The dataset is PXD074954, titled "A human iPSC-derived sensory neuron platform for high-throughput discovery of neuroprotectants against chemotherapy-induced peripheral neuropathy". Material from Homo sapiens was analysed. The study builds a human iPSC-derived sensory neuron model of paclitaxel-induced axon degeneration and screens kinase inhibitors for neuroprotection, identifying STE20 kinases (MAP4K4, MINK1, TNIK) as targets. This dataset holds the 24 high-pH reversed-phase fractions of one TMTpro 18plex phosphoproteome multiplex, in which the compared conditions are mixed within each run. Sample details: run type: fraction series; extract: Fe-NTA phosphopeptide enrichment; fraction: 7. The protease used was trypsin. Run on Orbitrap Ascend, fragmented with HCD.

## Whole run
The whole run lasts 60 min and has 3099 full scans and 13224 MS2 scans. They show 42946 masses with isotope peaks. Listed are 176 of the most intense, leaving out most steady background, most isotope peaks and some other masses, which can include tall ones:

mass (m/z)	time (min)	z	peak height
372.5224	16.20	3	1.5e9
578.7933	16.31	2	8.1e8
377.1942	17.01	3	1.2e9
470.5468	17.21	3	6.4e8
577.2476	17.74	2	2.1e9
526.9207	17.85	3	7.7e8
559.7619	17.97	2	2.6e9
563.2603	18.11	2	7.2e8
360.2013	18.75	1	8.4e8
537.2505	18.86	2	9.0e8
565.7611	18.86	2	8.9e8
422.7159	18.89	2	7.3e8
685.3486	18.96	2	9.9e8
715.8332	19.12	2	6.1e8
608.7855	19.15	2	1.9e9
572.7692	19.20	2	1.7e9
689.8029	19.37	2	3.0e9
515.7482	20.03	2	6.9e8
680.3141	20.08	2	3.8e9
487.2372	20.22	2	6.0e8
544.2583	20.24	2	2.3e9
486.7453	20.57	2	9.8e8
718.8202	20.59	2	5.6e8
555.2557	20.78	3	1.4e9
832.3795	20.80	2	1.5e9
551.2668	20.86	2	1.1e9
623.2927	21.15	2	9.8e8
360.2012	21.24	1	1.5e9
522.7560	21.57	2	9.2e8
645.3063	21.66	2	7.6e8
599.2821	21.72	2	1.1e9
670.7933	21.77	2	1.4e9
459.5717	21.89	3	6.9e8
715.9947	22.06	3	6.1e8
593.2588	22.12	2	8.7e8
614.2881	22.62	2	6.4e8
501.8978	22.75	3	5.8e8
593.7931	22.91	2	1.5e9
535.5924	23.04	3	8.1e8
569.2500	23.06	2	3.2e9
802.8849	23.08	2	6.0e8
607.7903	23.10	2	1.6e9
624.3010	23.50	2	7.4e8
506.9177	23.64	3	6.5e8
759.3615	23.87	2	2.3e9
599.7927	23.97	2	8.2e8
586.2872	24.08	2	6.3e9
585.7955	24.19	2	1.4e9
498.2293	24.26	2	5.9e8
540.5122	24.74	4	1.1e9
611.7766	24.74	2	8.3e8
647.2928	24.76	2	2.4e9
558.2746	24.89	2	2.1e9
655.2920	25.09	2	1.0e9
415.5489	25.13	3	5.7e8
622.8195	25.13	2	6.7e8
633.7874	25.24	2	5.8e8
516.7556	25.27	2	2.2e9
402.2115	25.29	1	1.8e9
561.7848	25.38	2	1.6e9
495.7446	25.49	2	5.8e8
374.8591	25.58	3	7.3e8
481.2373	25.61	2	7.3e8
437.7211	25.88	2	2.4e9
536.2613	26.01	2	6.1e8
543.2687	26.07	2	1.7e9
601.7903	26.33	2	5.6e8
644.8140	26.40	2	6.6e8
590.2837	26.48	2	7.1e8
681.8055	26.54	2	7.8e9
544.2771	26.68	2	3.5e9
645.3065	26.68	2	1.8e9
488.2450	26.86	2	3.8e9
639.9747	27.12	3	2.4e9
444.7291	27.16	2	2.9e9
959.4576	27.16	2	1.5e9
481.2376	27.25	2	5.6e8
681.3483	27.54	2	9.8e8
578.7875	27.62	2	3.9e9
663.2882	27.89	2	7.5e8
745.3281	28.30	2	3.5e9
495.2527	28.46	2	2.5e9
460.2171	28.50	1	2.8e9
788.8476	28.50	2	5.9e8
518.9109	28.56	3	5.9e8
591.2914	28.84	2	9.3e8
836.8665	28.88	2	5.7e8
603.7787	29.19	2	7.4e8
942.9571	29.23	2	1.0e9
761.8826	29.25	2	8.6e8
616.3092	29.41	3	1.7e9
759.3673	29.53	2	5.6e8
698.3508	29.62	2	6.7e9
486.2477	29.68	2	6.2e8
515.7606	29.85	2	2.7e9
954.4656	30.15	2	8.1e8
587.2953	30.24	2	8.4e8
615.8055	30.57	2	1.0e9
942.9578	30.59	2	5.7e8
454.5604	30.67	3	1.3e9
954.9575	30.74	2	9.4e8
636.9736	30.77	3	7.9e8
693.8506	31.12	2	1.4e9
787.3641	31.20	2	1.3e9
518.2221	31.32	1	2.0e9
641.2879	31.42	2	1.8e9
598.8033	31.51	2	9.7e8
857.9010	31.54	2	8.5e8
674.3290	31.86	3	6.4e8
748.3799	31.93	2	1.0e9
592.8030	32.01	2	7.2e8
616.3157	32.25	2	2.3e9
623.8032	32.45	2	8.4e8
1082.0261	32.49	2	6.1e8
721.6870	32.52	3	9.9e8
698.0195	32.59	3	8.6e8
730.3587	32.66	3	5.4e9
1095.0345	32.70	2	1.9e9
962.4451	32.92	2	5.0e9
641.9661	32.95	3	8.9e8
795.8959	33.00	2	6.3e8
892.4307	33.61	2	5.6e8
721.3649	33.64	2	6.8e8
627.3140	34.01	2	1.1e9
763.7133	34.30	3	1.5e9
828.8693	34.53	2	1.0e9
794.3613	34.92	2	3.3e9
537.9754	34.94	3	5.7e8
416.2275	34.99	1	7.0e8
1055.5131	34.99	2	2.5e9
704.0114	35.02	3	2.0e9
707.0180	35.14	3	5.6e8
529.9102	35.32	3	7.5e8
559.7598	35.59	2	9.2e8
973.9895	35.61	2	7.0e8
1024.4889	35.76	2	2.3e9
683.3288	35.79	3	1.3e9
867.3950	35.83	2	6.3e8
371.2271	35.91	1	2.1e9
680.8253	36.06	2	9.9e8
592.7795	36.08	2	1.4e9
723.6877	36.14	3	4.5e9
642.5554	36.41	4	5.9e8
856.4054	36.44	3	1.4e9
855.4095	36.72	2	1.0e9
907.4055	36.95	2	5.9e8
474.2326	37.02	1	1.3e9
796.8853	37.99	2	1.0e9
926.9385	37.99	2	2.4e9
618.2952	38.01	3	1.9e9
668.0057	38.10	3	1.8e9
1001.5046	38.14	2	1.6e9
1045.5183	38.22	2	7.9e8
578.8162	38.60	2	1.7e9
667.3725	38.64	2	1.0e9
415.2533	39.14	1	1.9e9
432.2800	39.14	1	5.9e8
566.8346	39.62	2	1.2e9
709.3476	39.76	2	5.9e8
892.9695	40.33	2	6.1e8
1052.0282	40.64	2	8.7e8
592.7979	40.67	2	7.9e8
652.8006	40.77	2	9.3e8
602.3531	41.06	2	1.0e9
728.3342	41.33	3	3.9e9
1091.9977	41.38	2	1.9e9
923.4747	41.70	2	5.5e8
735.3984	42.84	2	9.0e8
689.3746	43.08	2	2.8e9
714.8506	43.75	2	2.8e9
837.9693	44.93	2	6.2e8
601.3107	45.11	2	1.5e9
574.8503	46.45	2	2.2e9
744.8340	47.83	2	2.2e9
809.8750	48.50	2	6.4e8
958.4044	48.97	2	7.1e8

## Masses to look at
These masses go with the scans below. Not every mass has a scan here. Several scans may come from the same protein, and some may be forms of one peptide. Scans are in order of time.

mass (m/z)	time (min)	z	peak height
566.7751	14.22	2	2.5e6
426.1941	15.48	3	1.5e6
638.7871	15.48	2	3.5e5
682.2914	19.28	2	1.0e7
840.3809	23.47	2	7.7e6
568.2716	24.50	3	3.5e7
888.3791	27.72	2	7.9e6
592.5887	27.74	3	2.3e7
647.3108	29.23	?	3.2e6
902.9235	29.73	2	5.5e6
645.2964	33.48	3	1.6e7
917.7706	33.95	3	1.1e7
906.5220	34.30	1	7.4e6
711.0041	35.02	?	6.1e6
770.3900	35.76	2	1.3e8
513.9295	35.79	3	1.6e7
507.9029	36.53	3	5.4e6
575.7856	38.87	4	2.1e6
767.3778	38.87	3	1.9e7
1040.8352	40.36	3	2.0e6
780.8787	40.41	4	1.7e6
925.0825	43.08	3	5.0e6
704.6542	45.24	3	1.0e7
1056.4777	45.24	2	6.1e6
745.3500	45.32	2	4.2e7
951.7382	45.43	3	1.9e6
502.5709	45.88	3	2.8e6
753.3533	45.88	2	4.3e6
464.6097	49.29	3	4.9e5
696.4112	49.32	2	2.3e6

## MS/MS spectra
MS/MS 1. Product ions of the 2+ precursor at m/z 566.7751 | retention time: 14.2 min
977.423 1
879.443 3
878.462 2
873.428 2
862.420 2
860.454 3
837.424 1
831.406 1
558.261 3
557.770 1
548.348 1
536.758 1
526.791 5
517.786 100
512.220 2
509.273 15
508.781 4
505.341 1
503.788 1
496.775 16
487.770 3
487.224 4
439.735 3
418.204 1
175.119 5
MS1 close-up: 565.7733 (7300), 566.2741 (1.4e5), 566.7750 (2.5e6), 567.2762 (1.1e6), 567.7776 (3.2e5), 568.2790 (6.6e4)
Peptide candidates:
1. [+304.2071]-SRS[+79.9663]AGDR, weak
From: Kinesin-like protein KIF23 (KIF23, Q02241), if the peptide is right
Peak annotations:
175.119 y(1)+
418.204 y(4)+
487.224 y(5)-H3PO4+
517.786 p-H3PO4++
548.348 b(2)+
557.770 p-H2O++
558.261 p-NH3++
860.454 b(6)-H3PO4+

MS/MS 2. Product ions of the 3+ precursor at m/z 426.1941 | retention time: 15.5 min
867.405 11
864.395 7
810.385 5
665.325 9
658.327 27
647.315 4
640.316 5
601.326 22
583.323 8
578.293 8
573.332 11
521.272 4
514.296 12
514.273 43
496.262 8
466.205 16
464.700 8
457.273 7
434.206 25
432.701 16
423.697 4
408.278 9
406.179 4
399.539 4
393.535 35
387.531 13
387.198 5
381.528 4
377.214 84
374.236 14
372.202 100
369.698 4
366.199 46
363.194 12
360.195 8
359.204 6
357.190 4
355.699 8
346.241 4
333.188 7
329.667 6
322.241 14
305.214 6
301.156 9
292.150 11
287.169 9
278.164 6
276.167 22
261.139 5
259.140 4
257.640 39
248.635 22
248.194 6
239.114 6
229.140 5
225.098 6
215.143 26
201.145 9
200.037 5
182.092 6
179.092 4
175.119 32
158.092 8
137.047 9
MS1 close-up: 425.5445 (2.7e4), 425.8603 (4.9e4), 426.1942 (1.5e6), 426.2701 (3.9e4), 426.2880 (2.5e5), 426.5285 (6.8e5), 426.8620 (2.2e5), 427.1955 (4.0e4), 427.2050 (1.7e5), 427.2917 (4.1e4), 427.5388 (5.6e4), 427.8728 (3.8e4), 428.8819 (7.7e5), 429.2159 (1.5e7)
Peptide candidates:
1. [+304.2071]-S[+79.9663]M[+15.9949]GSHTTR, very strong
From: Cdc42 effector protein 4 (CDC42EP4, Q9H3Q1)
Peak annotations:
158.092 y(1)-NH3+
175.119 y(1)+
225.098 internal SH
239.114 internal HT
248.635 y(4)-H2O++
257.640 y(4)++
259.140 y(2)-NH3+
276.167 y(2)+
292.150 y(5)-H2O++
301.156 y(5)++
305.214 whole tag
329.667 y(6)++
359.204 y(3)-H2O+
377.214 y(3)+
393.535 p-H3PO4+++
496.262 y(4)-H2O+
514.273 y(4)+
521.272 b(2)-H3PO4+
578.293 b(3)-H3PO4+
640.316 y(6)-H2O+
658.327 y(6)+
665.325 b(4)-H3PO4+

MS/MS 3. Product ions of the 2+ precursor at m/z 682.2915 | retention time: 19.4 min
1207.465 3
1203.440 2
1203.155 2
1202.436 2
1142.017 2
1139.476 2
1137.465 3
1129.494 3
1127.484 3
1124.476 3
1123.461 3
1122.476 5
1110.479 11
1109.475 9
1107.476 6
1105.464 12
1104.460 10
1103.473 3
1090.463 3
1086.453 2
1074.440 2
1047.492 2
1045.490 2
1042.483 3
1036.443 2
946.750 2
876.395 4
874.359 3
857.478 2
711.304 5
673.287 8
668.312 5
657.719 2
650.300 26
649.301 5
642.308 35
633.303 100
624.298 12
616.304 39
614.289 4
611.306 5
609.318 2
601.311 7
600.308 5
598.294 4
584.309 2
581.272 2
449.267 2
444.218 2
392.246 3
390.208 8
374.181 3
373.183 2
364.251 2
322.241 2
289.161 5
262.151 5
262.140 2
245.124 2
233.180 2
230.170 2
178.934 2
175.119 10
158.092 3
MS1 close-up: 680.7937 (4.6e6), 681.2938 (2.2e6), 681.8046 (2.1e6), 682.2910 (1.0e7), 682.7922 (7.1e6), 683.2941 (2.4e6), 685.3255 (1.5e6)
Peptide candidates: no confident match

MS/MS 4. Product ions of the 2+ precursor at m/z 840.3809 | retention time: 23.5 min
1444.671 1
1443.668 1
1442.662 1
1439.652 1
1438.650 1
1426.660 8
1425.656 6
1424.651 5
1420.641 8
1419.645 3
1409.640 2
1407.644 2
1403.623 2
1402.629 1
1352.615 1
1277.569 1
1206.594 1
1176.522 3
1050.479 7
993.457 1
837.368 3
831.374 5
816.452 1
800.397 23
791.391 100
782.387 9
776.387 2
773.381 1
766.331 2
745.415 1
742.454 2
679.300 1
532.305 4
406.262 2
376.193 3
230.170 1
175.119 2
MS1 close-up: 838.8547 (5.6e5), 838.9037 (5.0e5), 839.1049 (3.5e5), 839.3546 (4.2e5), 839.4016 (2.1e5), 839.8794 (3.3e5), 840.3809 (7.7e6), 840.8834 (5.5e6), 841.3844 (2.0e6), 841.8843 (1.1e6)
Peptide candidates:
1. [+304.2071]-TGS[+79.9663]GGVASSSESNR, very strong
From: Splicing factor 3A subunit 2 (SF3A2, Q15428)
Peak annotations:
175.119 y(1)+
376.193 y(3)+
406.262 b(1)+
532.305 b(3)-H3PO4+
679.300 y(6)+
745.415 b(6)-H3PO4+
766.331 y(7)+
791.391 p-H3PO4++
816.452 b(7)-H3PO4+
831.374 p-H2O++
837.368 y(8)+
993.457 y(10)+
1050.479 y(11)+
1176.522 y(13)-H3PO4+
1206.594 b(11)-H3PO4+

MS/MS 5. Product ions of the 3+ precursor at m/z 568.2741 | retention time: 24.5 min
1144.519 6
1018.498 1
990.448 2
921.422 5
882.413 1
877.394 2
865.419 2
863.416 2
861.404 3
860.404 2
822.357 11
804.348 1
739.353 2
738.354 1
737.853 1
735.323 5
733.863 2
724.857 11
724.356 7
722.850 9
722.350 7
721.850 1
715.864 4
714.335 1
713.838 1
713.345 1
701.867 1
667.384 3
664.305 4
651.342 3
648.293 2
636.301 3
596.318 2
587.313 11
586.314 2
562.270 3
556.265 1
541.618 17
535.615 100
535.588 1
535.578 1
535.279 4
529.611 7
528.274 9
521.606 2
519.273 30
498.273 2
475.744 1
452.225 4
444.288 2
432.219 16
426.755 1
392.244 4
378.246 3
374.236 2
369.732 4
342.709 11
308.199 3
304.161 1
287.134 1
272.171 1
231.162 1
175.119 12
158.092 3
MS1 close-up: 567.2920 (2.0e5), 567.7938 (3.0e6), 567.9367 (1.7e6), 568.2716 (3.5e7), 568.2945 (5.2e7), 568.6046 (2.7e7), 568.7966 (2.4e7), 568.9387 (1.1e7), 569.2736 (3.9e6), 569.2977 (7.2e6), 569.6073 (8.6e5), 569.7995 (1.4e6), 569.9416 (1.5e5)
Peptide candidates:
1. [+304.2071]-RPGS[+79.9663]VSSTDQER, very strong
From: Probable E3 ubiquitin-protein ligase IRF2BPL (IRF2BPL, Q9H1B7)
Peak annotations:
158.092 y(1)-NH3+
175.119 y(1)+
231.162 b(1)++
287.134 y(2)-NH3+
304.161 y(2)+
308.199 b(3)++
342.709 b(4)-H3PO4++
392.244 b(5)-H3PO4++
432.219 y(3)+
475.744 b(6)-H2O++
535.615 p-H3PO4+++
562.270 p-H2O+++
587.313 b(9)-H3PO4++
636.301 b(9)++
648.293 y(5)+
651.342 b(10)-H3PO4++
715.864 b(11)-H3PO4++
735.323 y(6)+
804.348 y(7)-H2O+
822.357 y(7)+
921.422 y(8)+
990.448 y(9)-H3PO4+
1144.519 y(11)-H3PO4+

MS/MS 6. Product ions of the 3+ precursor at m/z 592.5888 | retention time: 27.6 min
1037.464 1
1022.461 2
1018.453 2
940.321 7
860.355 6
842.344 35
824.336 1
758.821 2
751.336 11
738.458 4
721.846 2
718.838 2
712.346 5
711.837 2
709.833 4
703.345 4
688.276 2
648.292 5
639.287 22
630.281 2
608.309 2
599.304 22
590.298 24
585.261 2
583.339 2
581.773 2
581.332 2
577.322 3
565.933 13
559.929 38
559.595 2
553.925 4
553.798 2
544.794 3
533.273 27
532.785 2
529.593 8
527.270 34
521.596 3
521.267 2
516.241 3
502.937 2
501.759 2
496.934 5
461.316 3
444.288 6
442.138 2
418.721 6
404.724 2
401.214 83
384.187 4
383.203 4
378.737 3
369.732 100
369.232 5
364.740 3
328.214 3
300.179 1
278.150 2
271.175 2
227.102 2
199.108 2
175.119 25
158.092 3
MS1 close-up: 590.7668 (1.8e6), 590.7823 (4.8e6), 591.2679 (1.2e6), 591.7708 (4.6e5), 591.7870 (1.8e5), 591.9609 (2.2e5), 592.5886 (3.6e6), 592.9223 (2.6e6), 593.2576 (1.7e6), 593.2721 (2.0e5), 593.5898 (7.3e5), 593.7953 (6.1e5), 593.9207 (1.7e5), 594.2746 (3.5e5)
Peptide candidates:
1. [+304.2071]-RPPT[+79.9663]PC[+57.0215]S[+79.9663]DPER, very strong
From: HIRA-interacting protein 3 (HIRIP3, Q9BW71)
Peak annotations:
158.092 y(1)-NH3+
175.119 y(1)+
199.108 internal PE-CO
227.102 internal PE
271.175 b(2)-NH3++
328.214 b(3)++
369.732 b(4)-H3PO4++
383.203 y(3)-H2O+
384.187 y(3)-NH3+
401.214 y(3)+
418.721 b(4)++
461.316 b(1)+
516.241 y(4)+
559.929 p-H3PO4+++
581.773 b(7)-H3PO4++
585.261 y(5)-H3PO4+
639.287 b(8)-H3PO4++
688.276 b(8)++
738.458 b(4)-H3PO4+
842.344 y(7)-H3PO4+
940.321 y(7)+

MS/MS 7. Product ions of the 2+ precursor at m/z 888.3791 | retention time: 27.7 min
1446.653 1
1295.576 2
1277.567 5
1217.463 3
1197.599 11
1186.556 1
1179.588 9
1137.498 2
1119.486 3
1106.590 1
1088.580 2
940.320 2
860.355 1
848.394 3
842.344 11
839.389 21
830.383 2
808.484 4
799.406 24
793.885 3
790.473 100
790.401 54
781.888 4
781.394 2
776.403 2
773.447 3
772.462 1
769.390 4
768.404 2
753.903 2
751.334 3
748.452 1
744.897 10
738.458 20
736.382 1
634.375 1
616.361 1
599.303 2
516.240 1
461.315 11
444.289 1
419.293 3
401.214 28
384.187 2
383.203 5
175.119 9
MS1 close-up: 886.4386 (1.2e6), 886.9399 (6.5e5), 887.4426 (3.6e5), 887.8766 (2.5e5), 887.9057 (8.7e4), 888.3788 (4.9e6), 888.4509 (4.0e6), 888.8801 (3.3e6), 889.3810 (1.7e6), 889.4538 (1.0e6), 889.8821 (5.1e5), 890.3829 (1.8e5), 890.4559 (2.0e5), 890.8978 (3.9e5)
The same neutral mass as scan 6, at another charge and at about the same time. The peaks in common include that scan's b(1)+, y(1)+, y(3)+, y(4)+ and y(7)+.
Peptide candidates:
1. [+304.2071]-RPPT[+79.9663]PC[+57.0215]S[+79.9663]DPER, very strong
From: HIRA-interacting protein 3 (HIRIP3, Q9BW71)
Peak annotations:
175.119 y(1)+
383.203 y(3)-H2O+
384.187 y(3)-NH3+
401.214 y(3)+
461.315 b(1)+
516.240 y(4)+
738.458 b(4)-H3PO4+
839.389 p-H3PO4++
842.344 y(7)-H3PO4+
940.320 y(7)+
1217.463 y(10)-H3PO4+
1277.567 b(8)-H3PO4+

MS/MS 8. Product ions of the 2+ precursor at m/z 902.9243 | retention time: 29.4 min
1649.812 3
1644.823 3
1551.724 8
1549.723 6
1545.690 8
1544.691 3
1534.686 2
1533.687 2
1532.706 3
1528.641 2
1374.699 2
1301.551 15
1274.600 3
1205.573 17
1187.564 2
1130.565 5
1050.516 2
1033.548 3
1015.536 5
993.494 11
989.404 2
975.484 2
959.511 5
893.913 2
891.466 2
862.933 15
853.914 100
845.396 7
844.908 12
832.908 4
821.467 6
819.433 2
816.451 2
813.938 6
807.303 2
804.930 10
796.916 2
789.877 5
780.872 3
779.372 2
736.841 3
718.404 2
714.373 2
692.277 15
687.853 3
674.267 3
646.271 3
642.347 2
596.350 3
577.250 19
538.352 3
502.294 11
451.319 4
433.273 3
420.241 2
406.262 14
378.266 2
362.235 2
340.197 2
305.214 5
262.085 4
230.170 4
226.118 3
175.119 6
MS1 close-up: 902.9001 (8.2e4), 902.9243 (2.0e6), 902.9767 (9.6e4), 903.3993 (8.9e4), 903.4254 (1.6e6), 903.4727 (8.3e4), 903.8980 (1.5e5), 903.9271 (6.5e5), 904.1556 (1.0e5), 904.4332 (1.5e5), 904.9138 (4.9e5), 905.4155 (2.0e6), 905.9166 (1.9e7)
Peptide candidates:
1. [+304.2071]-QSPN[+0.9840]S[+79.9663]SSAAASVASR, weak
From: Probable E3 ubiquitin-protein ligase IRF2BPL (IRF2BPL, Q9H1B7), if the peptide is right
Peak annotations:
175.119 y(1)+
305.214 whole tag
433.273 b(1)+
502.294 b(2)-H2O+
714.373 b(4)-H2O+
819.433 y(9)+
893.913 p-H2O++
975.484 b(7)-H3PO4+
1187.564 y(13)-H3PO4+
1274.600 y(14)-H3PO4+
1374.699 b(12)-H3PO4+

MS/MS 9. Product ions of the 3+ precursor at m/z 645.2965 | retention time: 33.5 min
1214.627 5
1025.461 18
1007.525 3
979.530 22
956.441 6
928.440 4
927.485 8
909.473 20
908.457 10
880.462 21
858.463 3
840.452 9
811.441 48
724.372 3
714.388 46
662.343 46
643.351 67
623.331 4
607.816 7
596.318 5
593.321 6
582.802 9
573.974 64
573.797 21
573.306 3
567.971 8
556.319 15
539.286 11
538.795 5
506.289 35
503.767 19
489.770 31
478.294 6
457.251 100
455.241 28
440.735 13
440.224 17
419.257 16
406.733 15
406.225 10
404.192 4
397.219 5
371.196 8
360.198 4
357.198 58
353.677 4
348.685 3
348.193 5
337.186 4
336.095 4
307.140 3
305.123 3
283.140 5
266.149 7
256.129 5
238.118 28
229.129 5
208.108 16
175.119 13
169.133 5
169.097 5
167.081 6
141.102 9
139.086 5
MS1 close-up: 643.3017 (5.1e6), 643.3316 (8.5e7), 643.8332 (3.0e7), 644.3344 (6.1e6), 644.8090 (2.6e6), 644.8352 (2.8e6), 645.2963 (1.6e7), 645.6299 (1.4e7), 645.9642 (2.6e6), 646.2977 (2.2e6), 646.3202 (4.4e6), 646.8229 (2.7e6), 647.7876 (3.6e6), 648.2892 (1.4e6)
Peptide candidates:
1. [+304.2071]-NSSS[+79.9663]PVS[+79.9663]PASVPGQR, very strong
From: Probable E3 ubiquitin-protein ligase IRF2BPL (IRF2BPL, Q9H1B7)
Peak annotations:
141.102 internal PA-CO
169.097 internal PA
175.119 y(1)+
229.129 y(4)++
238.118 internal PAS-H2O
256.129 internal PAS
283.140 internal PGQ
336.095 internal S[+79.9663]PA
360.198 y(3)+
397.219 y(8)-H2O++
406.225 y(8)++
419.257 b(1)+
440.224 y(4)-NH3+
440.735 y(9)-H3PO4++
457.251 y(4)+
478.294 a(2)+
506.289 b(2)+
538.795 y(11)-H3PO4++
556.319 y(5)+
593.321 b(3)+
643.351 y(6)+
662.343 b(4)-H3PO4+
714.388 y(7)+
811.441 y(8)+
858.463 b(6)-H3PO4+
880.462 y(9)-H3PO4+
928.440 a(6)+
956.441 b(6)+
979.530 y(10)-H3PO4+
1025.461 b(7)-H3PO4+

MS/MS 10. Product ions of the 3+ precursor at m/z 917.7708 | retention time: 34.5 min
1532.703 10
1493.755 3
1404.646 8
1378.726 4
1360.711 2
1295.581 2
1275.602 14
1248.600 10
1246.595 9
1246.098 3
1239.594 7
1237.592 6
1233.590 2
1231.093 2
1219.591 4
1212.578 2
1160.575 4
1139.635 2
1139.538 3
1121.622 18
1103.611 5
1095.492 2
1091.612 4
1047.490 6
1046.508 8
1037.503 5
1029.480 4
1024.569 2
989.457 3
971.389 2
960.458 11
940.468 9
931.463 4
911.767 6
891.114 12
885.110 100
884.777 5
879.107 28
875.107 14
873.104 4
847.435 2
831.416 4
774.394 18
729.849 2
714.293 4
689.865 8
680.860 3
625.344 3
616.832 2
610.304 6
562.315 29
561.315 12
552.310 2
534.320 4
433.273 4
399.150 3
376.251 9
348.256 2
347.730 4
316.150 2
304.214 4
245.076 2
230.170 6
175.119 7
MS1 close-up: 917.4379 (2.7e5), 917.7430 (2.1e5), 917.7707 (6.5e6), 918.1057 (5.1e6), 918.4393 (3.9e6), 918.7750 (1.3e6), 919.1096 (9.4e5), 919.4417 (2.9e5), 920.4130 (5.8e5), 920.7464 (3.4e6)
Peptide candidates:
1. [+304.2071]-AGEPDGESLDEQPSSSS[+79.9663]SK[+304.2071]R, very weak
2. [+304.2071]-AGEPDGESLDEQPSSS[+79.9663]SSK[+304.2071]R, very weak
3. [+304.2071]-AGEPDGESLDEQPS[+79.9663]SSSSK[+304.2071]R, very weak
4. [+304.2071]-AGEPDGESLDEQPSS[+79.9663]SSSK[+304.2071]R, very weak
From: Cdc42 effector protein 4 (CDC42EP4, Q9H3Q1)
Peak annotations for the first candidate:
175.119 y(1)+
245.076 internal DE
304.214 y(2)++
316.150 internal SLD
347.730 y(3)++
348.256 a(1)+
376.251 b(1)+
399.150 internal GEPD
433.273 b(2)+
534.320 a(3)+
561.315 y(8)-H3PO4++
562.315 b(3)+
610.304 y(8)++
625.344 y(9)-H3PO4++
689.865 y(10)-H3PO4++
729.849 y(10)-H2O++
774.394 b(5)+
831.416 b(6)+
847.435 y(13)-H3PO4++
885.110 p-H3PO4+++
911.767 p-H2O+++
931.463 y(5)-NH3+
940.468 y(15)-H3PO4++
960.458 b(7)+
989.457 y(15)++
1024.569 y(7)-H3PO4+
1029.480 b(8)-H2O+
1046.508 y(17)-H3PO4++
1047.490 b(8)+
1095.492 y(17)++
1121.622 y(8)-H3PO4+
1139.538 y(19)-H3PO4++
1160.575 b(9)+
1219.591 y(8)+
1275.602 b(10)+
1378.726 y(10)-H3PO4+
1404.646 b(11)+
1493.755 y(11)-H3PO4+
1532.703 b(12)+

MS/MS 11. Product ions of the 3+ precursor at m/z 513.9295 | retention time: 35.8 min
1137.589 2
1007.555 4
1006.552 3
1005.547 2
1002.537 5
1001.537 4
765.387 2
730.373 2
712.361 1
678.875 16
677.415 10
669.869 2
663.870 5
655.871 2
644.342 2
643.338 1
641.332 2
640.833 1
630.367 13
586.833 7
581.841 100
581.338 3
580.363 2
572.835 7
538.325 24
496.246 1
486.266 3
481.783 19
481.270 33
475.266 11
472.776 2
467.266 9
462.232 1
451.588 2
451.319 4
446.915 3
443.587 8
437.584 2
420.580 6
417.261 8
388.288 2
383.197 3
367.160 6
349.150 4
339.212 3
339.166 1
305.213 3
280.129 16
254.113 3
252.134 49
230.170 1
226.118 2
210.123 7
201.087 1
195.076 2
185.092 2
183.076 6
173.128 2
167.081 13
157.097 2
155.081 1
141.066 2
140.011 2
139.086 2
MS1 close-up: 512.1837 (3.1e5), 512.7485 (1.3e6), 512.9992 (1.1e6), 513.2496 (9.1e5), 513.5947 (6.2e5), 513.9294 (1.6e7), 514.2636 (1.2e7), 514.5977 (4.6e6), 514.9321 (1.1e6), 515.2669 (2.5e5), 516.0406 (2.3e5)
Peptide candidates:
1. [+42.0106]-AS[+79.9663]PSLERPEK[+304.2071], very strong
From: KRR1 small subunit processome component homolog (KRR1, Q13601)
Peak annotations:
157.097 internal PS-CO
167.081 internal PS-H2O
183.076 b(2)-H3PO4+
185.092 internal PS
280.129 b(3)-H3PO4+
305.213 whole tag
339.212 y(3)++
367.160 b(4)-H3PO4+
383.197 b(7)-H3PO4++
417.261 y(4)++
420.580 y(8)+++
451.319 y(1)+
472.776 y(5)-H2O++
481.270 p-H3PO4+++
481.783 y(5)++
486.266 internal SLER
496.246 b(9)-H3PO4++
538.325 y(6)++
572.835 y(7)-H2O++
580.363 y(2)+
581.841 y(7)++
630.367 y(8)++
677.415 y(3)+
765.387 b(7)-H3PO4+

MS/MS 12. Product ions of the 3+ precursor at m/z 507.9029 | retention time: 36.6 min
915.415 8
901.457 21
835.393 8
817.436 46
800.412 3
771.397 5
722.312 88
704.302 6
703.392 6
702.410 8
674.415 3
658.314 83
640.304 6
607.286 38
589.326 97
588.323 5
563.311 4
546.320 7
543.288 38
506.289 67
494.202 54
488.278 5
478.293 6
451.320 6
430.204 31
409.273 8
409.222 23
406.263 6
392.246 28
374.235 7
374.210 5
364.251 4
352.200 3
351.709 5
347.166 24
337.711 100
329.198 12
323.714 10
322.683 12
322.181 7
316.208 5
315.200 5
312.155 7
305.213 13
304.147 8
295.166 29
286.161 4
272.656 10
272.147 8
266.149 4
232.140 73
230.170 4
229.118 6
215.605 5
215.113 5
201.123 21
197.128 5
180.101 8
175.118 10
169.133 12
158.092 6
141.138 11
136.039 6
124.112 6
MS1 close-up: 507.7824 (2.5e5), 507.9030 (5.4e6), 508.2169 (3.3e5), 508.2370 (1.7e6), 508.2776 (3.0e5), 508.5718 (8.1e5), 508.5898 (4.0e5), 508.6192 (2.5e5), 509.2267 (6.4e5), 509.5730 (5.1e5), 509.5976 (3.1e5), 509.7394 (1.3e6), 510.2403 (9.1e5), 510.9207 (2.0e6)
Peptide candidates:
1. [+304.2071]-SNT[+79.9663]LDIM[+15.9949]DGR, very strong
From: Protein furry homolog-like (FRYL, O94915)
Peak annotations:
158.092 y(1)-NH3+
175.118 y(1)+
201.123 internal LD-CO
215.113 y(2)-NH3+
229.118 internal LD
232.140 y(2)+
272.147 y(5)-CH4SO++
304.147 y(5)++
305.213 whole tag
347.166 y(3)+
364.251 a(1)+
392.246 b(1)+
430.204 y(4)-CH4SO+
478.293 a(2)+
488.278 b(2)-H2O+
494.202 y(4)+
506.289 b(2)+
543.288 y(5)-CH4SO+
589.326 b(3)-H3PO4+
607.286 y(5)+
658.314 y(6)-CH4SO+
702.410 b(4)-H3PO4+
704.302 y(6)-H2O+
722.312 y(6)+
771.397 y(7)-CH4SO+
817.436 b(5)-H3PO4+
835.393 y(7)+
915.415 b(5)+

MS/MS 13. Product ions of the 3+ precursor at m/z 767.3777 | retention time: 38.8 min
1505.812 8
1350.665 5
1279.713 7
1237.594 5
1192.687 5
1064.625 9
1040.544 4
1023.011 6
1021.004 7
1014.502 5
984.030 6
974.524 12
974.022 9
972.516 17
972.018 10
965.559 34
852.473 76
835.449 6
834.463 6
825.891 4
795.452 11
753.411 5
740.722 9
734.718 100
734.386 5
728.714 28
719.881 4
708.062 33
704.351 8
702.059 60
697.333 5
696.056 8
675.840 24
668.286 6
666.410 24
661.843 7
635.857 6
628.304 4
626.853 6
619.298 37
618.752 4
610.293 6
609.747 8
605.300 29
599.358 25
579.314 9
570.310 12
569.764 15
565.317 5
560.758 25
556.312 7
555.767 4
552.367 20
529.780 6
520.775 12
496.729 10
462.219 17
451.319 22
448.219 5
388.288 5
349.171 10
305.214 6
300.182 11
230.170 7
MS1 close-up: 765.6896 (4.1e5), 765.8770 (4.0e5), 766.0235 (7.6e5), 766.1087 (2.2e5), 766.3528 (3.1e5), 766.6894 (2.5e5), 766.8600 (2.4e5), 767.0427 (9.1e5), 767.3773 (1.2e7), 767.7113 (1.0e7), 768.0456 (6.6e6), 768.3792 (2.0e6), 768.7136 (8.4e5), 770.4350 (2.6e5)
Peptide candidates:
1. [+304.2071]-S[+79.9663]RS[+79.9663]PESQVIGENTK[+304.2071], very strong
From: Isoform 2 of Zinc finger Ran-binding domain-containing protein 2 (ZRANB2, O95218-2)
Peak annotations:
305.214 whole tag
349.171 b(3)-H3PO4++
451.319 y(1)+
462.219 b(5)-H3PO4++
552.367 y(2)+
569.764 b(7)-H3PO4++
609.747 b(7)-H2O++
618.752 b(7)++
619.298 b(8)-H3PO4++
666.410 y(3)+
668.286 b(8)++
675.840 b(9)-H3PO4++
697.333 b(3)-H3PO4+
704.351 b(10)-H3PO4++
734.718 p-H3PO4+++
753.411 y(11)++
795.452 y(4)+
825.891 b(12)-H3PO4++
834.463 y(5)-H2O+
835.449 y(5)-NH3+
852.473 y(5)+
965.559 y(6)+
1064.625 y(7)+
1192.687 y(8)+
1237.594 b(8)-H3PO4+
1279.713 y(9)+
1350.665 b(9)-H3PO4+
1505.812 y(11)+

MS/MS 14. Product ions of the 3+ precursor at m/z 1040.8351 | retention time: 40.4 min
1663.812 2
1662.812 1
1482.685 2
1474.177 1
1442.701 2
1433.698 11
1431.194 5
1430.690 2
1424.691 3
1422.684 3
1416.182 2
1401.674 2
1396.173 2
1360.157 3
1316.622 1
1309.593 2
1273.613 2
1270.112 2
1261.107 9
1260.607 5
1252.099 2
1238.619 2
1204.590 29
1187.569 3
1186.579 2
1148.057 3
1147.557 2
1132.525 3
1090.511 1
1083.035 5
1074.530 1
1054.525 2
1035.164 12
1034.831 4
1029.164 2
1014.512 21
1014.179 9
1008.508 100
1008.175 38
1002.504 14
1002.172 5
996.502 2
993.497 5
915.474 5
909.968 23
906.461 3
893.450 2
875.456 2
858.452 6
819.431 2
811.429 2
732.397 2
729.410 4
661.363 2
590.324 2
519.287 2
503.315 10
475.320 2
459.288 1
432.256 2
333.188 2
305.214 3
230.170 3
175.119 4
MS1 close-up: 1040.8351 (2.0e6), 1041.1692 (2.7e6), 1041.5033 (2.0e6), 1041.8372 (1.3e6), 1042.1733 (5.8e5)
Peptide candidates:
1. [+304.2071]-PTPEEGPPELNRQS[+79.9663]PNSSSAAASVASR, very strong
From: Probable E3 ubiquitin-protein ligase IRF2BPL (IRF2BPL, Q9H1B7)
Peak annotations:
175.119 y(1)+
305.214 whole tag
333.188 y(3)+
432.256 y(4)+
475.320 a(2)+
503.315 b(2)+
519.287 y(5)+
590.324 y(6)+
661.363 y(7)+
729.410 b(4)+
732.397 y(8)+
811.429 b(12)++
819.431 y(9)+
858.452 b(5)+
875.456 b(13)++
906.461 y(10)+
909.968 b(14)-H3PO4++
915.474 b(6)+
993.497 y(11)+
1008.175 p-H3PO4+++
1008.508 p-H3PO4+++ iso1
1034.831 p-H2O+++
1035.164 p-NH3+++
1054.525 y(21)-H3PO4++
1083.035 y(22)-H3PO4++
1090.511 y(12)-NH3+
1147.557 y(23)-H3PO4++
1148.057 y(23)-H3PO4++ iso1
1186.579 y(13)-H2O+
1187.569 y(13)-NH3+
1204.590 y(13)+
1238.619 b(9)+
1260.607 y(25)-H3PO4++
1261.107 y(25)-H3PO4++ iso1
1273.613 y(14)-H3PO4+
1309.593 y(25)++
1401.674 y(15)-H3PO4+
1424.691 b(26)-H3PO4++

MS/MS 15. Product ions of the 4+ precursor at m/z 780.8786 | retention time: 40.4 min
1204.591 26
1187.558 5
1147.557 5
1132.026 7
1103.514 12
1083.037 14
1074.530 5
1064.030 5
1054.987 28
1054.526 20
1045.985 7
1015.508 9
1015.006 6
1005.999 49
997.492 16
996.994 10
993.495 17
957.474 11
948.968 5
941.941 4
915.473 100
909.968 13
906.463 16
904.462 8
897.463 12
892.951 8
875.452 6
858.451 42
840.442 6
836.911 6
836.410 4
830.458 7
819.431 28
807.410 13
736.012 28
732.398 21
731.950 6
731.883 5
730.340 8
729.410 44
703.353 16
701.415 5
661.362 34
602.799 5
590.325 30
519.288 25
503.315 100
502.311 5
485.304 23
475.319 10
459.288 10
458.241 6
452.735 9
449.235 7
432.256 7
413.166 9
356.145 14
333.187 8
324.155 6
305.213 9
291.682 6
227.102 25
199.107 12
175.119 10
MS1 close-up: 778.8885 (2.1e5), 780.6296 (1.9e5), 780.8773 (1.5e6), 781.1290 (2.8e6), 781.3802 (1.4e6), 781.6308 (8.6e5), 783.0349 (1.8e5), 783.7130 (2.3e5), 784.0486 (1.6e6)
The same neutral mass as scan 14, at another charge and at about the same time. The peaks in common include that scan's y(5)+, y(6)+, y(7)+, y(8)+, y(9)+, y(10)+, y(11)+ and y(13)+.
Peptide candidates:
1. [+304.2071]-PTPEEGPPELNRQS[+79.9663]PNSSSAAASVASR, very strong
From: Probable E3 ubiquitin-protein ligase IRF2BPL (IRF2BPL, Q9H1B7)
Peak annotations:
175.119 y(1)+
199.107 internal TP
227.102 internal PE
305.213 whole tag
324.155 internal PPE
333.187 y(3)+
356.145 internal PEE
413.166 internal PEEG
432.256 y(4)+
475.319 a(2)+
485.304 b(2)-H2O+
503.315 b(2)+
519.288 y(5)+
590.325 y(6)+
602.799 y(13)++
661.362 y(7)+
701.415 a(4)+
729.410 b(4)+
732.398 y(8)+
736.012 y(21)+++
819.431 y(9)+
830.458 a(5)+
836.410 y(17)-H3PO4++
836.911 y(17)-H3PO4++ iso1
840.442 b(5)-H2O+
858.451 b(5)+
875.452 b(13)++
892.951 y(18)-H3PO4++
897.463 b(6)-H2O+
906.463 y(10)+
909.968 b(14)-H3PO4++
915.473 b(6)+
941.941 y(18)++
957.474 y(19)-H3PO4++
993.495 y(11)+
1005.999 y(20)-H3PO4++
1015.508 b(16)-H3PO4++
1045.985 y(20)-H2O++
1054.526 y(21)-H3PO4++
1054.987 y(20)++
1083.037 y(22)-H3PO4++
1103.514 y(21)++
1132.026 y(22)++
1147.557 y(23)-H3PO4++
1187.558 y(13)-NH3+
1204.591 y(13)+

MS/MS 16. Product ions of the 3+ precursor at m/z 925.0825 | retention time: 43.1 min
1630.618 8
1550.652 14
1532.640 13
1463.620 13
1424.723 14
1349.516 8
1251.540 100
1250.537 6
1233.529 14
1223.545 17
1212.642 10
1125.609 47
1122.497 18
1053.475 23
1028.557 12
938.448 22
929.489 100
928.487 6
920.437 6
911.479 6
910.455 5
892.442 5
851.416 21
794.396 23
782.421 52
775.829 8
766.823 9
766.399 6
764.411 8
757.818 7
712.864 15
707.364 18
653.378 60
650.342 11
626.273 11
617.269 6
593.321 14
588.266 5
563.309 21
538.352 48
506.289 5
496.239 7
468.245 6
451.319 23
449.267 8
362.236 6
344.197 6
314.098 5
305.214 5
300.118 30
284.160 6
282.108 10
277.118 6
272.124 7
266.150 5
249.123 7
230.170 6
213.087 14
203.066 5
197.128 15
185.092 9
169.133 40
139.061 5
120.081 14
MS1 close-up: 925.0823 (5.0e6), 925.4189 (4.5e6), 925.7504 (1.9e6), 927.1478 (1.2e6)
Peptide candidates:
1. [+304.2071]-GSGSGGSGSDS[+79.9663]EPDSPVFEDSK[+304.2071], very strong
From: Sterol regulatory element-binding protein 1 (SREBF1, P36956)
Peak annotations:
120.081 immonium F
169.133 internal PV-CO
185.092 internal SP
197.128 internal PV
203.066 internal SD
213.087 internal PD
249.123 internal FE-CO
266.150 internal SPV-H2O
277.118 internal FE
282.108 internal PDS-H2O
284.160 internal SPV
300.118 internal PDS
305.214 whole tag
344.197 internal PVF
362.236 b(1)+
449.267 b(2)+
451.319 y(1)+
496.239 internal PDSPV
506.289 b(3)+
538.352 y(2)+
563.309 y(7)++
588.266 internal PVFED
593.321 b(4)+
650.342 b(5)+
653.378 y(3)+
707.364 b(6)+
712.864 y(10)++
764.411 y(4)-H2O+
766.399 a(7)+
782.421 y(4)+
794.396 b(7)+
851.416 b(8)+
910.455 a(9)+
911.479 y(5)-H2O+
920.437 b(9)-H2O+
929.489 y(5)+
938.448 b(9)+
1028.557 y(6)+
1053.475 b(10)+
1122.497 b(11)-H3PO4+
1125.609 y(7)+
1212.642 y(8)+
1251.540 b(12)-H3PO4+
1349.516 b(12)+
1424.723 y(10)+
1463.620 b(14)-H3PO4+
1550.652 b(15)-H3PO4+
1630.618 b(15)-H2O+

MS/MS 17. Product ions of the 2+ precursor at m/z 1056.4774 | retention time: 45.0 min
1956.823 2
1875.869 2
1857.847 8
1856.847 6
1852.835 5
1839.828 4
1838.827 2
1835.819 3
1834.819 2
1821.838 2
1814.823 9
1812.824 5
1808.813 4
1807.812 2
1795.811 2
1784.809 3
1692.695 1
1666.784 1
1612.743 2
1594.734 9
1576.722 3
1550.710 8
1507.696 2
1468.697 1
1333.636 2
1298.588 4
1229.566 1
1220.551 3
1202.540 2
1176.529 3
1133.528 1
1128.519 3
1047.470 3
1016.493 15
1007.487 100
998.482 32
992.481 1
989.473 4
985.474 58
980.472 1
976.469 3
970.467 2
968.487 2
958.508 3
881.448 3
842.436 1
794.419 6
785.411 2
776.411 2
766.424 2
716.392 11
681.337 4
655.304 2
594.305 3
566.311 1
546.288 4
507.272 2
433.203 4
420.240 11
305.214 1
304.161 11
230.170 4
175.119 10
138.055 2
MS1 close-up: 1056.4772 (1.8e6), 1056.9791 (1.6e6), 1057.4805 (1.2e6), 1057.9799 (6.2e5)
Peptide candidates:
1. [+304.2071]-DSSSLSSC[+57.0215]TS[+79.9663]GILEER, very strong
From: Cdc42 effector protein 4 (CDC42EP4, Q9H3Q1)
Peak annotations:
175.119 y(1)+
304.161 y(2)+
305.214 whole tag
420.240 b(1)+
433.203 y(3)+
507.272 b(2)+
546.288 y(4)+
566.311 a(3)+
594.305 b(3)+
681.337 b(4)+
716.392 y(6)+
766.424 a(5)+
776.411 b(5)-H2O+
785.411 y(7)-H3PO4+
794.419 b(5)+
881.448 b(6)+
968.487 b(7)+
1007.487 p-H3PO4++
1047.470 p-H2O++
1128.519 b(8)+
1133.528 y(10)-H3PO4+
1220.551 y(11)-H3PO4+
1229.566 b(9)+
1298.588 b(10)-H3PO4+
1333.636 y(12)-H3PO4+
1468.697 b(12)-H3PO4+
1507.696 y(14)-H3PO4+
1594.734 y(15)-H3PO4+
1692.695 y(15)+

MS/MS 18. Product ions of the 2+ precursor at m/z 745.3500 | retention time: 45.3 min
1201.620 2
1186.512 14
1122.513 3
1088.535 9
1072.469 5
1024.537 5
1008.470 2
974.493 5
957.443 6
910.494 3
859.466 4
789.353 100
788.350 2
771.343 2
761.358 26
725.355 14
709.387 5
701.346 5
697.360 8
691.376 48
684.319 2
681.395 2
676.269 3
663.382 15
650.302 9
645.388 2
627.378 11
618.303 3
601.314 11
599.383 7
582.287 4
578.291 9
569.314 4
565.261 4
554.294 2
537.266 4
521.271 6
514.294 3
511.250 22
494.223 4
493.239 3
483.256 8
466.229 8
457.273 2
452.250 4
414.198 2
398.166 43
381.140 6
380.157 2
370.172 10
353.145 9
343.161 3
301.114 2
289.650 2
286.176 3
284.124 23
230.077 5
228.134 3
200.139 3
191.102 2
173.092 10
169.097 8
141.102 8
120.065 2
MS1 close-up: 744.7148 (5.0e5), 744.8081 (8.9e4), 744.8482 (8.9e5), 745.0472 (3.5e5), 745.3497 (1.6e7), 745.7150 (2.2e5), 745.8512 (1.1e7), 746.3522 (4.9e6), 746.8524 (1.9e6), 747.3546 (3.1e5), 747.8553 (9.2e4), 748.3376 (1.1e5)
Peptide candidates:
1. [+304.2071]-M[+15.9949]S[+79.9663]GLPADNLAT, very strong
From: Pituitary adenylate cyclase-activating polypeptide type I receptor (ADCYAP1R1, P41586)
Peak annotations:
120.065 y(1)+
141.102 internal PA-CO
169.097 internal PA
173.092 y(2)-H2O+
191.102 y(2)+
200.139 internal NL-CO
228.134 internal NL
230.077 internal DN
284.124 internal PAD
286.176 y(3)-H2O+
301.114 internal ADN
343.161 internal DNL
398.166 internal PADN
414.198 internal ADNL
452.250 b(1)+
511.250 internal PADNL
521.271 b(2)-H3PO4+
578.291 b(3)-H3PO4+
582.287 internal PADNLA
676.269 b(3)+
684.319 y(7)-NH3+
691.376 b(4)-H3PO4+
701.346 y(7)+
725.355 b(4)-CH4SO+
761.358 a(4)+
771.343 b(4)-H2O+
789.353 b(4)+
859.466 b(6)-H3PO4+
957.443 b(6)+
974.493 b(7)-H3PO4+
1008.470 b(7)-CH4SO+
1072.469 b(7)+
1088.535 b(8)-H3PO4+
1122.513 b(8)-CH4SO+
1186.512 b(8)+
1201.620 b(9)-H3PO4+

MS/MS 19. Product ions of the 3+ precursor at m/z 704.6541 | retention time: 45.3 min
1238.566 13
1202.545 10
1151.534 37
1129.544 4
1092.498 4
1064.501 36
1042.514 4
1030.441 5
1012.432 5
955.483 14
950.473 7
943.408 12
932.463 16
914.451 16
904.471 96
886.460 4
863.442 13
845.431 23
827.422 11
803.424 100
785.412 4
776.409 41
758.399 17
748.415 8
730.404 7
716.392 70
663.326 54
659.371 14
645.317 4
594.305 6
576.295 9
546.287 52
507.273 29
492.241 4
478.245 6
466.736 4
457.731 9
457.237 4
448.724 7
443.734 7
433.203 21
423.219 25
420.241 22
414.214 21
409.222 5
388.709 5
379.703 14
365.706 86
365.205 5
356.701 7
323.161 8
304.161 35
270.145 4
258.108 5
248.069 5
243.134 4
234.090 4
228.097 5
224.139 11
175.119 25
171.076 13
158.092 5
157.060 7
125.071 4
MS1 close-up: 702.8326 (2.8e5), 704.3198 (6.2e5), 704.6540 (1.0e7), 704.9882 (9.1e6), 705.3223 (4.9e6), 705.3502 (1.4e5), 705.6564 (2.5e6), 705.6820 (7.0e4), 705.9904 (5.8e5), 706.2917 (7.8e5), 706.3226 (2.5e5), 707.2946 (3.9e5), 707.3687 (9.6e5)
The same neutral mass as scan 17, in a different charge state and at about the same time. A modification may sit on another residue here, which would move the fragments between the two sites. The peaks in common include scan 17's b(1)+, b(2)+, b(3)+, y(1)+, y(2)+, y(3)+, y(4)+ and y(6)+.
Peptide candidates:
1. [+304.2071]-DSSS[+79.9663]LSSC[+57.0215]TSGILEER, strong
2. [+304.2071]-DSS[+79.9663]SLSSC[+57.0215]TSGILEER, very weak
From: Cdc42 effector protein 4 (CDC42EP4, Q9H3Q1)
Peak annotations for the first candidate:
158.092 y(1)-NH3+
175.119 y(1)+
243.134 internal LE
248.069 internal SC[+57.0215]
304.161 y(2)+
420.241 b(1)+
433.203 y(3)+
443.734 y(8)-H2O++
507.273 b(2)+
546.287 y(4)+
576.295 b(3)-H2O+
594.305 b(3)+
659.371 y(5)+
663.326 b(4)-H3PO4+
716.392 y(6)+
776.409 b(5)-H3PO4+
785.412 y(7)-H2O+
803.424 y(7)+
863.442 b(6)-H3PO4+
886.460 y(8)-H2O+
904.471 y(8)+
943.408 b(6)-H2O+
950.473 b(7)-H3PO4+
1030.441 b(7)-H2O+
1064.501 y(9)+
1151.534 y(10)+
1238.566 y(11)+

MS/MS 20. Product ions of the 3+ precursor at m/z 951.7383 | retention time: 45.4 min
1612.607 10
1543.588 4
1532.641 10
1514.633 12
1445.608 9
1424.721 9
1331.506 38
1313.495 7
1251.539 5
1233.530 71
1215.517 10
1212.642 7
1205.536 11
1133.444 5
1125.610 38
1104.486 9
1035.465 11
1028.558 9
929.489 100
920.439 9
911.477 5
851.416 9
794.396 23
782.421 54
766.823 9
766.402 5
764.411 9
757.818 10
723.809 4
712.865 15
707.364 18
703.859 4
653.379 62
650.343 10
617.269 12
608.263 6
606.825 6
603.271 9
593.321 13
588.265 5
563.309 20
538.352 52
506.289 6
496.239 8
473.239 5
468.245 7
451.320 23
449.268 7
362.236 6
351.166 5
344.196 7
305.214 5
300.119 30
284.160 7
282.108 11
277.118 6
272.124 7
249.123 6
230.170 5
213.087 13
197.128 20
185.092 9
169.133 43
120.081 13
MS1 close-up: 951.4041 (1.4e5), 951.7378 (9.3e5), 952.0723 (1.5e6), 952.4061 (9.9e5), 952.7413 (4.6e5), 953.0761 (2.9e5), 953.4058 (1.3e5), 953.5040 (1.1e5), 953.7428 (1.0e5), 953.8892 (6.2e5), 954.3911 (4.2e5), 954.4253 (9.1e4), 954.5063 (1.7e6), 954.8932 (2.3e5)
Compared with scan 16, this peptide measures about 79.97 Da heavier. Shared peaks include that scan's y(4)+, y(5)+, y(6)+, y(7)+, y(7)++, y(8)+, y(10)+ and y(10)++. Shifted by that mass: that scan's b(10)+ to 1133.444.
Peptide candidates:
1. [+304.2071]-GSGSGGSGS[+79.9663]DS[+79.9663]EPDSPVFEDSK[+304.2071], very strong
From: Sterol regulatory element-binding protein 1 (SREBF1, P36956)
Peak annotations:
120.081 immonium F
169.133 internal PV-CO
185.092 internal SP
197.128 internal PV
213.087 internal PD
249.123 internal FE-CO
277.118 internal FE
282.108 internal PDS-H2O
284.160 internal SPV
300.119 internal PDS
305.214 whole tag
344.196 internal PVF
362.236 b(1)+
449.268 b(2)+
451.320 y(1)+
473.239 internal PVFE
496.239 internal PDSPV
506.289 b(3)+
538.352 y(2)+
563.309 y(7)++
588.265 internal PVFED
593.321 b(4)+
606.825 y(8)++
650.343 b(5)+
653.379 y(3)+
703.859 y(10)-H2O++
707.364 b(6)+
712.865 y(10)++
764.411 y(4)-H2O+
766.402 a(7)+
782.421 y(4)+
794.396 b(7)+
851.416 b(8)+
911.477 y(5)-H2O+
920.439 b(9)-H3PO4+
929.489 y(5)+
1028.558 y(6)+
1035.465 b(10)-H3PO4+
1125.610 y(7)+
1133.444 b(10)+
1212.642 y(8)+
1331.506 b(12)-H3PO4+
1424.721 y(10)+
1543.588 b(14)-H3PO4+

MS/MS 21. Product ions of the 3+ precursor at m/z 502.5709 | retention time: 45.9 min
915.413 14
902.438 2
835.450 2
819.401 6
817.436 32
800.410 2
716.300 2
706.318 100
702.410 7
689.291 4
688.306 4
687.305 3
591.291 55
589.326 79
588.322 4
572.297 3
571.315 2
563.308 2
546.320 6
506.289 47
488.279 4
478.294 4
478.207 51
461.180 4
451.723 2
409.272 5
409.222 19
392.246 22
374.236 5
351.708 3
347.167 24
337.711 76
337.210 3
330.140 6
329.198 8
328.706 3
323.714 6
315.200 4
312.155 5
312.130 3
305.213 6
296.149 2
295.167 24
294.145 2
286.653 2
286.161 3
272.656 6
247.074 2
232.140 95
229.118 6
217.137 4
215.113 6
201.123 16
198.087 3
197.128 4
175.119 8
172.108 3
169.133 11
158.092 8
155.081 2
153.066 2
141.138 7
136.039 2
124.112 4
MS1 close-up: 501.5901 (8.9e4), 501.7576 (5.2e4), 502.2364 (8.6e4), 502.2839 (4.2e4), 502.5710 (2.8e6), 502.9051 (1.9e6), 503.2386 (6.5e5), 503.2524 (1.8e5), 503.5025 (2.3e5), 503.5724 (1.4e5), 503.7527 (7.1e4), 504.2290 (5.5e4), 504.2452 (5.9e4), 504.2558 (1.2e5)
Compared with scan 12, the neutral mass is about 16.00 Da lighter. Shared peaks include scan 12's b(1)+, b(2)+, b(5)+, y(1)+, y(2)+ and y(3)+. Shifted by that mass, divided by the ion's charge: scan 12's y(4)+ to 478.207, y(5)+ to 591.291, y(5)++ to 296.149, y(6)+ to 706.318, y(7)+ to 819.401.
Peptide candidates:
1. [+304.2071]-SNT[+79.9663]LDIMDGR, very strong
From: Protein furry homolog-like (FRYL, O94915)
Peak annotations:
158.092 y(1)-NH3+
175.119 y(1)+
201.123 internal LD-CO
215.113 y(2)-NH3+
229.118 internal LD
232.140 y(2)+
247.074 internal MD
296.149 y(5)++
305.213 whole tag
330.140 y(3)-NH3+
347.167 y(3)+
392.246 b(1)+
451.723 y(8)-H3PO4++
461.180 y(4)-NH3+
478.207 y(4)+
478.294 a(2)+
488.279 b(2)-H2O+
506.289 b(2)+
589.326 b(3)-H3PO4+
591.291 y(5)+
687.305 b(3)+
688.306 y(6)-H2O+
689.291 y(6)-NH3+
702.410 b(4)-H3PO4+
706.318 y(6)+
817.436 b(5)-H3PO4+
819.401 y(7)+
902.438 y(8)-H3PO4+
915.413 b(5)+

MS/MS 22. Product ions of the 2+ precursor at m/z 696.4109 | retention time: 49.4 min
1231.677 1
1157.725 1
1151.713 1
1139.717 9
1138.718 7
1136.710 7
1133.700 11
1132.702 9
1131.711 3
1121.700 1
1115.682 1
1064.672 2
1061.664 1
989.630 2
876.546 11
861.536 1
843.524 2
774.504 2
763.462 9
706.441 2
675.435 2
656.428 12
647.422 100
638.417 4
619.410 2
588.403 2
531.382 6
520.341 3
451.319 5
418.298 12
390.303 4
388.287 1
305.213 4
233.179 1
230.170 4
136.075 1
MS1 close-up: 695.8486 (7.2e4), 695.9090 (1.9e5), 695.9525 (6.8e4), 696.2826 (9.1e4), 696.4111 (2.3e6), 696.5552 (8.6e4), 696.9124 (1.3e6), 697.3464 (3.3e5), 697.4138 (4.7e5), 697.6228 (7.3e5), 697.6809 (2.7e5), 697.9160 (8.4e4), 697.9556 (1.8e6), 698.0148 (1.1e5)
Peptide candidates:
1. [+304.2071]-IIGSVS[+79.9663]K[+304.2071], very strong
From: Amyloid beta precursor like protein 2 (APLP2, Q06481)
Peak annotations:
305.213 whole tag
390.303 a(1)+
418.298 b(1)+
451.319 y(1)+
520.341 y(2)-H3PO4+
531.382 b(2)+
588.403 b(3)+
619.410 y(3)-H3PO4+
647.422 p-H3PO4++
675.435 b(4)+
706.441 y(4)-H3PO4+
763.462 y(5)-H3PO4+
774.504 b(5)+
843.524 b(6)-H3PO4+
876.546 y(6)-H3PO4+

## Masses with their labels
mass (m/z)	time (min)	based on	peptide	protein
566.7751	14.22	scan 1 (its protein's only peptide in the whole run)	[+304.2071]-SRS[+79.9663]AGDR (only a guess)	KIF23, if the peptide is right (rests on one peptide)
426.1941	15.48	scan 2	[+304.2071]-S[+79.9663]M[+15.9949]GSHTTR	CDC42EP4
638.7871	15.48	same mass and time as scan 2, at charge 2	[+304.2071]-S[+79.9663]M[+15.9949]GSHTTR	CDC42EP4
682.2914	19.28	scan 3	unlabelled	-
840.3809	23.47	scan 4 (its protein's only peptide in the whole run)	[+304.2071]-TGS[+79.9663]GGVASSSESNR	SF3A2 (rests on one peptide)
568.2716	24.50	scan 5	[+304.2071]-RPGS[+79.9663]VSSTDQER	IRF2BPL
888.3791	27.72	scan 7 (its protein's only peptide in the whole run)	[+304.2071]-RPPT[+79.9663]PC[+57.0215]S[+79.9663]DPER	HIRIP3 (rests on one peptide)
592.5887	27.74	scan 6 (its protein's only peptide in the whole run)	[+304.2071]-RPPT[+79.9663]PC[+57.0215]S[+79.9663]DPER	HIRIP3 (rests on one peptide)
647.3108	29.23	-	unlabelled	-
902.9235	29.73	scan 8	[+304.2071]-QSPN[+0.9840]S[+79.9663]SSAAASVASR (uncertain)	IRF2BPL, if the peptide is right
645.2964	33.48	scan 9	[+304.2071]-NSSS[+79.9663]PVS[+79.9663]PASVPGQR	IRF2BPL
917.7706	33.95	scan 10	[+304.2071]-AGEPDGESLDEQPSSSS[+79.9663]SK[+304.2071]R (site uncertain)	CDC42EP4
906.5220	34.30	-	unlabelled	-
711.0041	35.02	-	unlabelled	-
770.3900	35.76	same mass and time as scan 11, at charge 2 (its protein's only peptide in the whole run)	[+42.0106]-AS[+79.9663]PSLERPEK[+304.2071]	KRR1 (rests on one peptide)
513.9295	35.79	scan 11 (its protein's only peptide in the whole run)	[+42.0106]-AS[+79.9663]PSLERPEK[+304.2071]	KRR1 (rests on one peptide)
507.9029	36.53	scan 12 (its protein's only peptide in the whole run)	[+304.2071]-SNT[+79.9663]LDIM[+15.9949]DGR	FRYL (rests on one peptide)
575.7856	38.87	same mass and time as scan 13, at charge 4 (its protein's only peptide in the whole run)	[+304.2071]-S[+79.9663]RS[+79.9663]PESQVIGENTK[+304.2071]	ZRANB2 (rests on one peptide)
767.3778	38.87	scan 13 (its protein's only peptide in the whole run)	[+304.2071]-S[+79.9663]RS[+79.9663]PESQVIGENTK[+304.2071]	ZRANB2 (rests on one peptide)
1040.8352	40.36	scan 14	[+304.2071]-PTPEEGPPELNRQS[+79.9663]PNSSSAAASVASR	IRF2BPL
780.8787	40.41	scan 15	[+304.2071]-PTPEEGPPELNRQS[+79.9663]PNSSSAAASVASR	IRF2BPL
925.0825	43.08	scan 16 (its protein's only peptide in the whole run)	[+304.2071]-GSGSGGSGSDS[+79.9663]EPDSPVFEDSK[+304.2071]	SREBF1 (rests on one peptide)
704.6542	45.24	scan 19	[+304.2071]-DSSS[+79.9663]LSSC[+57.0215]TSGILEER (site uncertain)	CDC42EP4
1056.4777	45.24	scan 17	[+304.2071]-DSSSLSSC[+57.0215]TS[+79.9663]GILEER	CDC42EP4
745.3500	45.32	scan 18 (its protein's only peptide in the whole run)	[+304.2071]-M[+15.9949]S[+79.9663]GLPADNLAT	ADCYAP1R1 (rests on one peptide)
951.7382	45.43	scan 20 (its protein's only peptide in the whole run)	[+304.2071]-GSGSGGSGS[+79.9663]DS[+79.9663]EPDSPVFEDSK[+304.2071]	SREBF1 (rests on one peptide)
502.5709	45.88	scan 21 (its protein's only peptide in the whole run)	[+304.2071]-SNT[+79.9663]LDIMDGR	FRYL (rests on one peptide)
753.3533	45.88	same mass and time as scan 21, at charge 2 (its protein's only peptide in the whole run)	[+304.2071]-SNT[+79.9663]LDIMDGR	FRYL (rests on one peptide)
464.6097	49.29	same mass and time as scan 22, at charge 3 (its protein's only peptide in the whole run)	[+304.2071]-IIGSVS[+79.9663]K[+304.2071]	APLP2 (rests on one peptide)
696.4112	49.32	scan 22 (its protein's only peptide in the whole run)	[+304.2071]-IIGSVS[+79.9663]K[+304.2071]	APLP2 (rests on one peptide)

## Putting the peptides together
- Scans 2, 10, 17 and 19: 3 peptides of Cdc42 effector protein 4 (CDC42EP4, Q9H3Q1). These scans cover residues 57-76 and 298-321 of its 356 residues.
- Scans 5, 9, 14 and 15: 3 peptides of Probable E3 ubiquitin-protein ligase IRF2BPL (IRF2BPL, Q9H1B7). These scans cover residues 202-228, 331-342 and 656-670 of its 796 residues. Scan 8 may belong here too.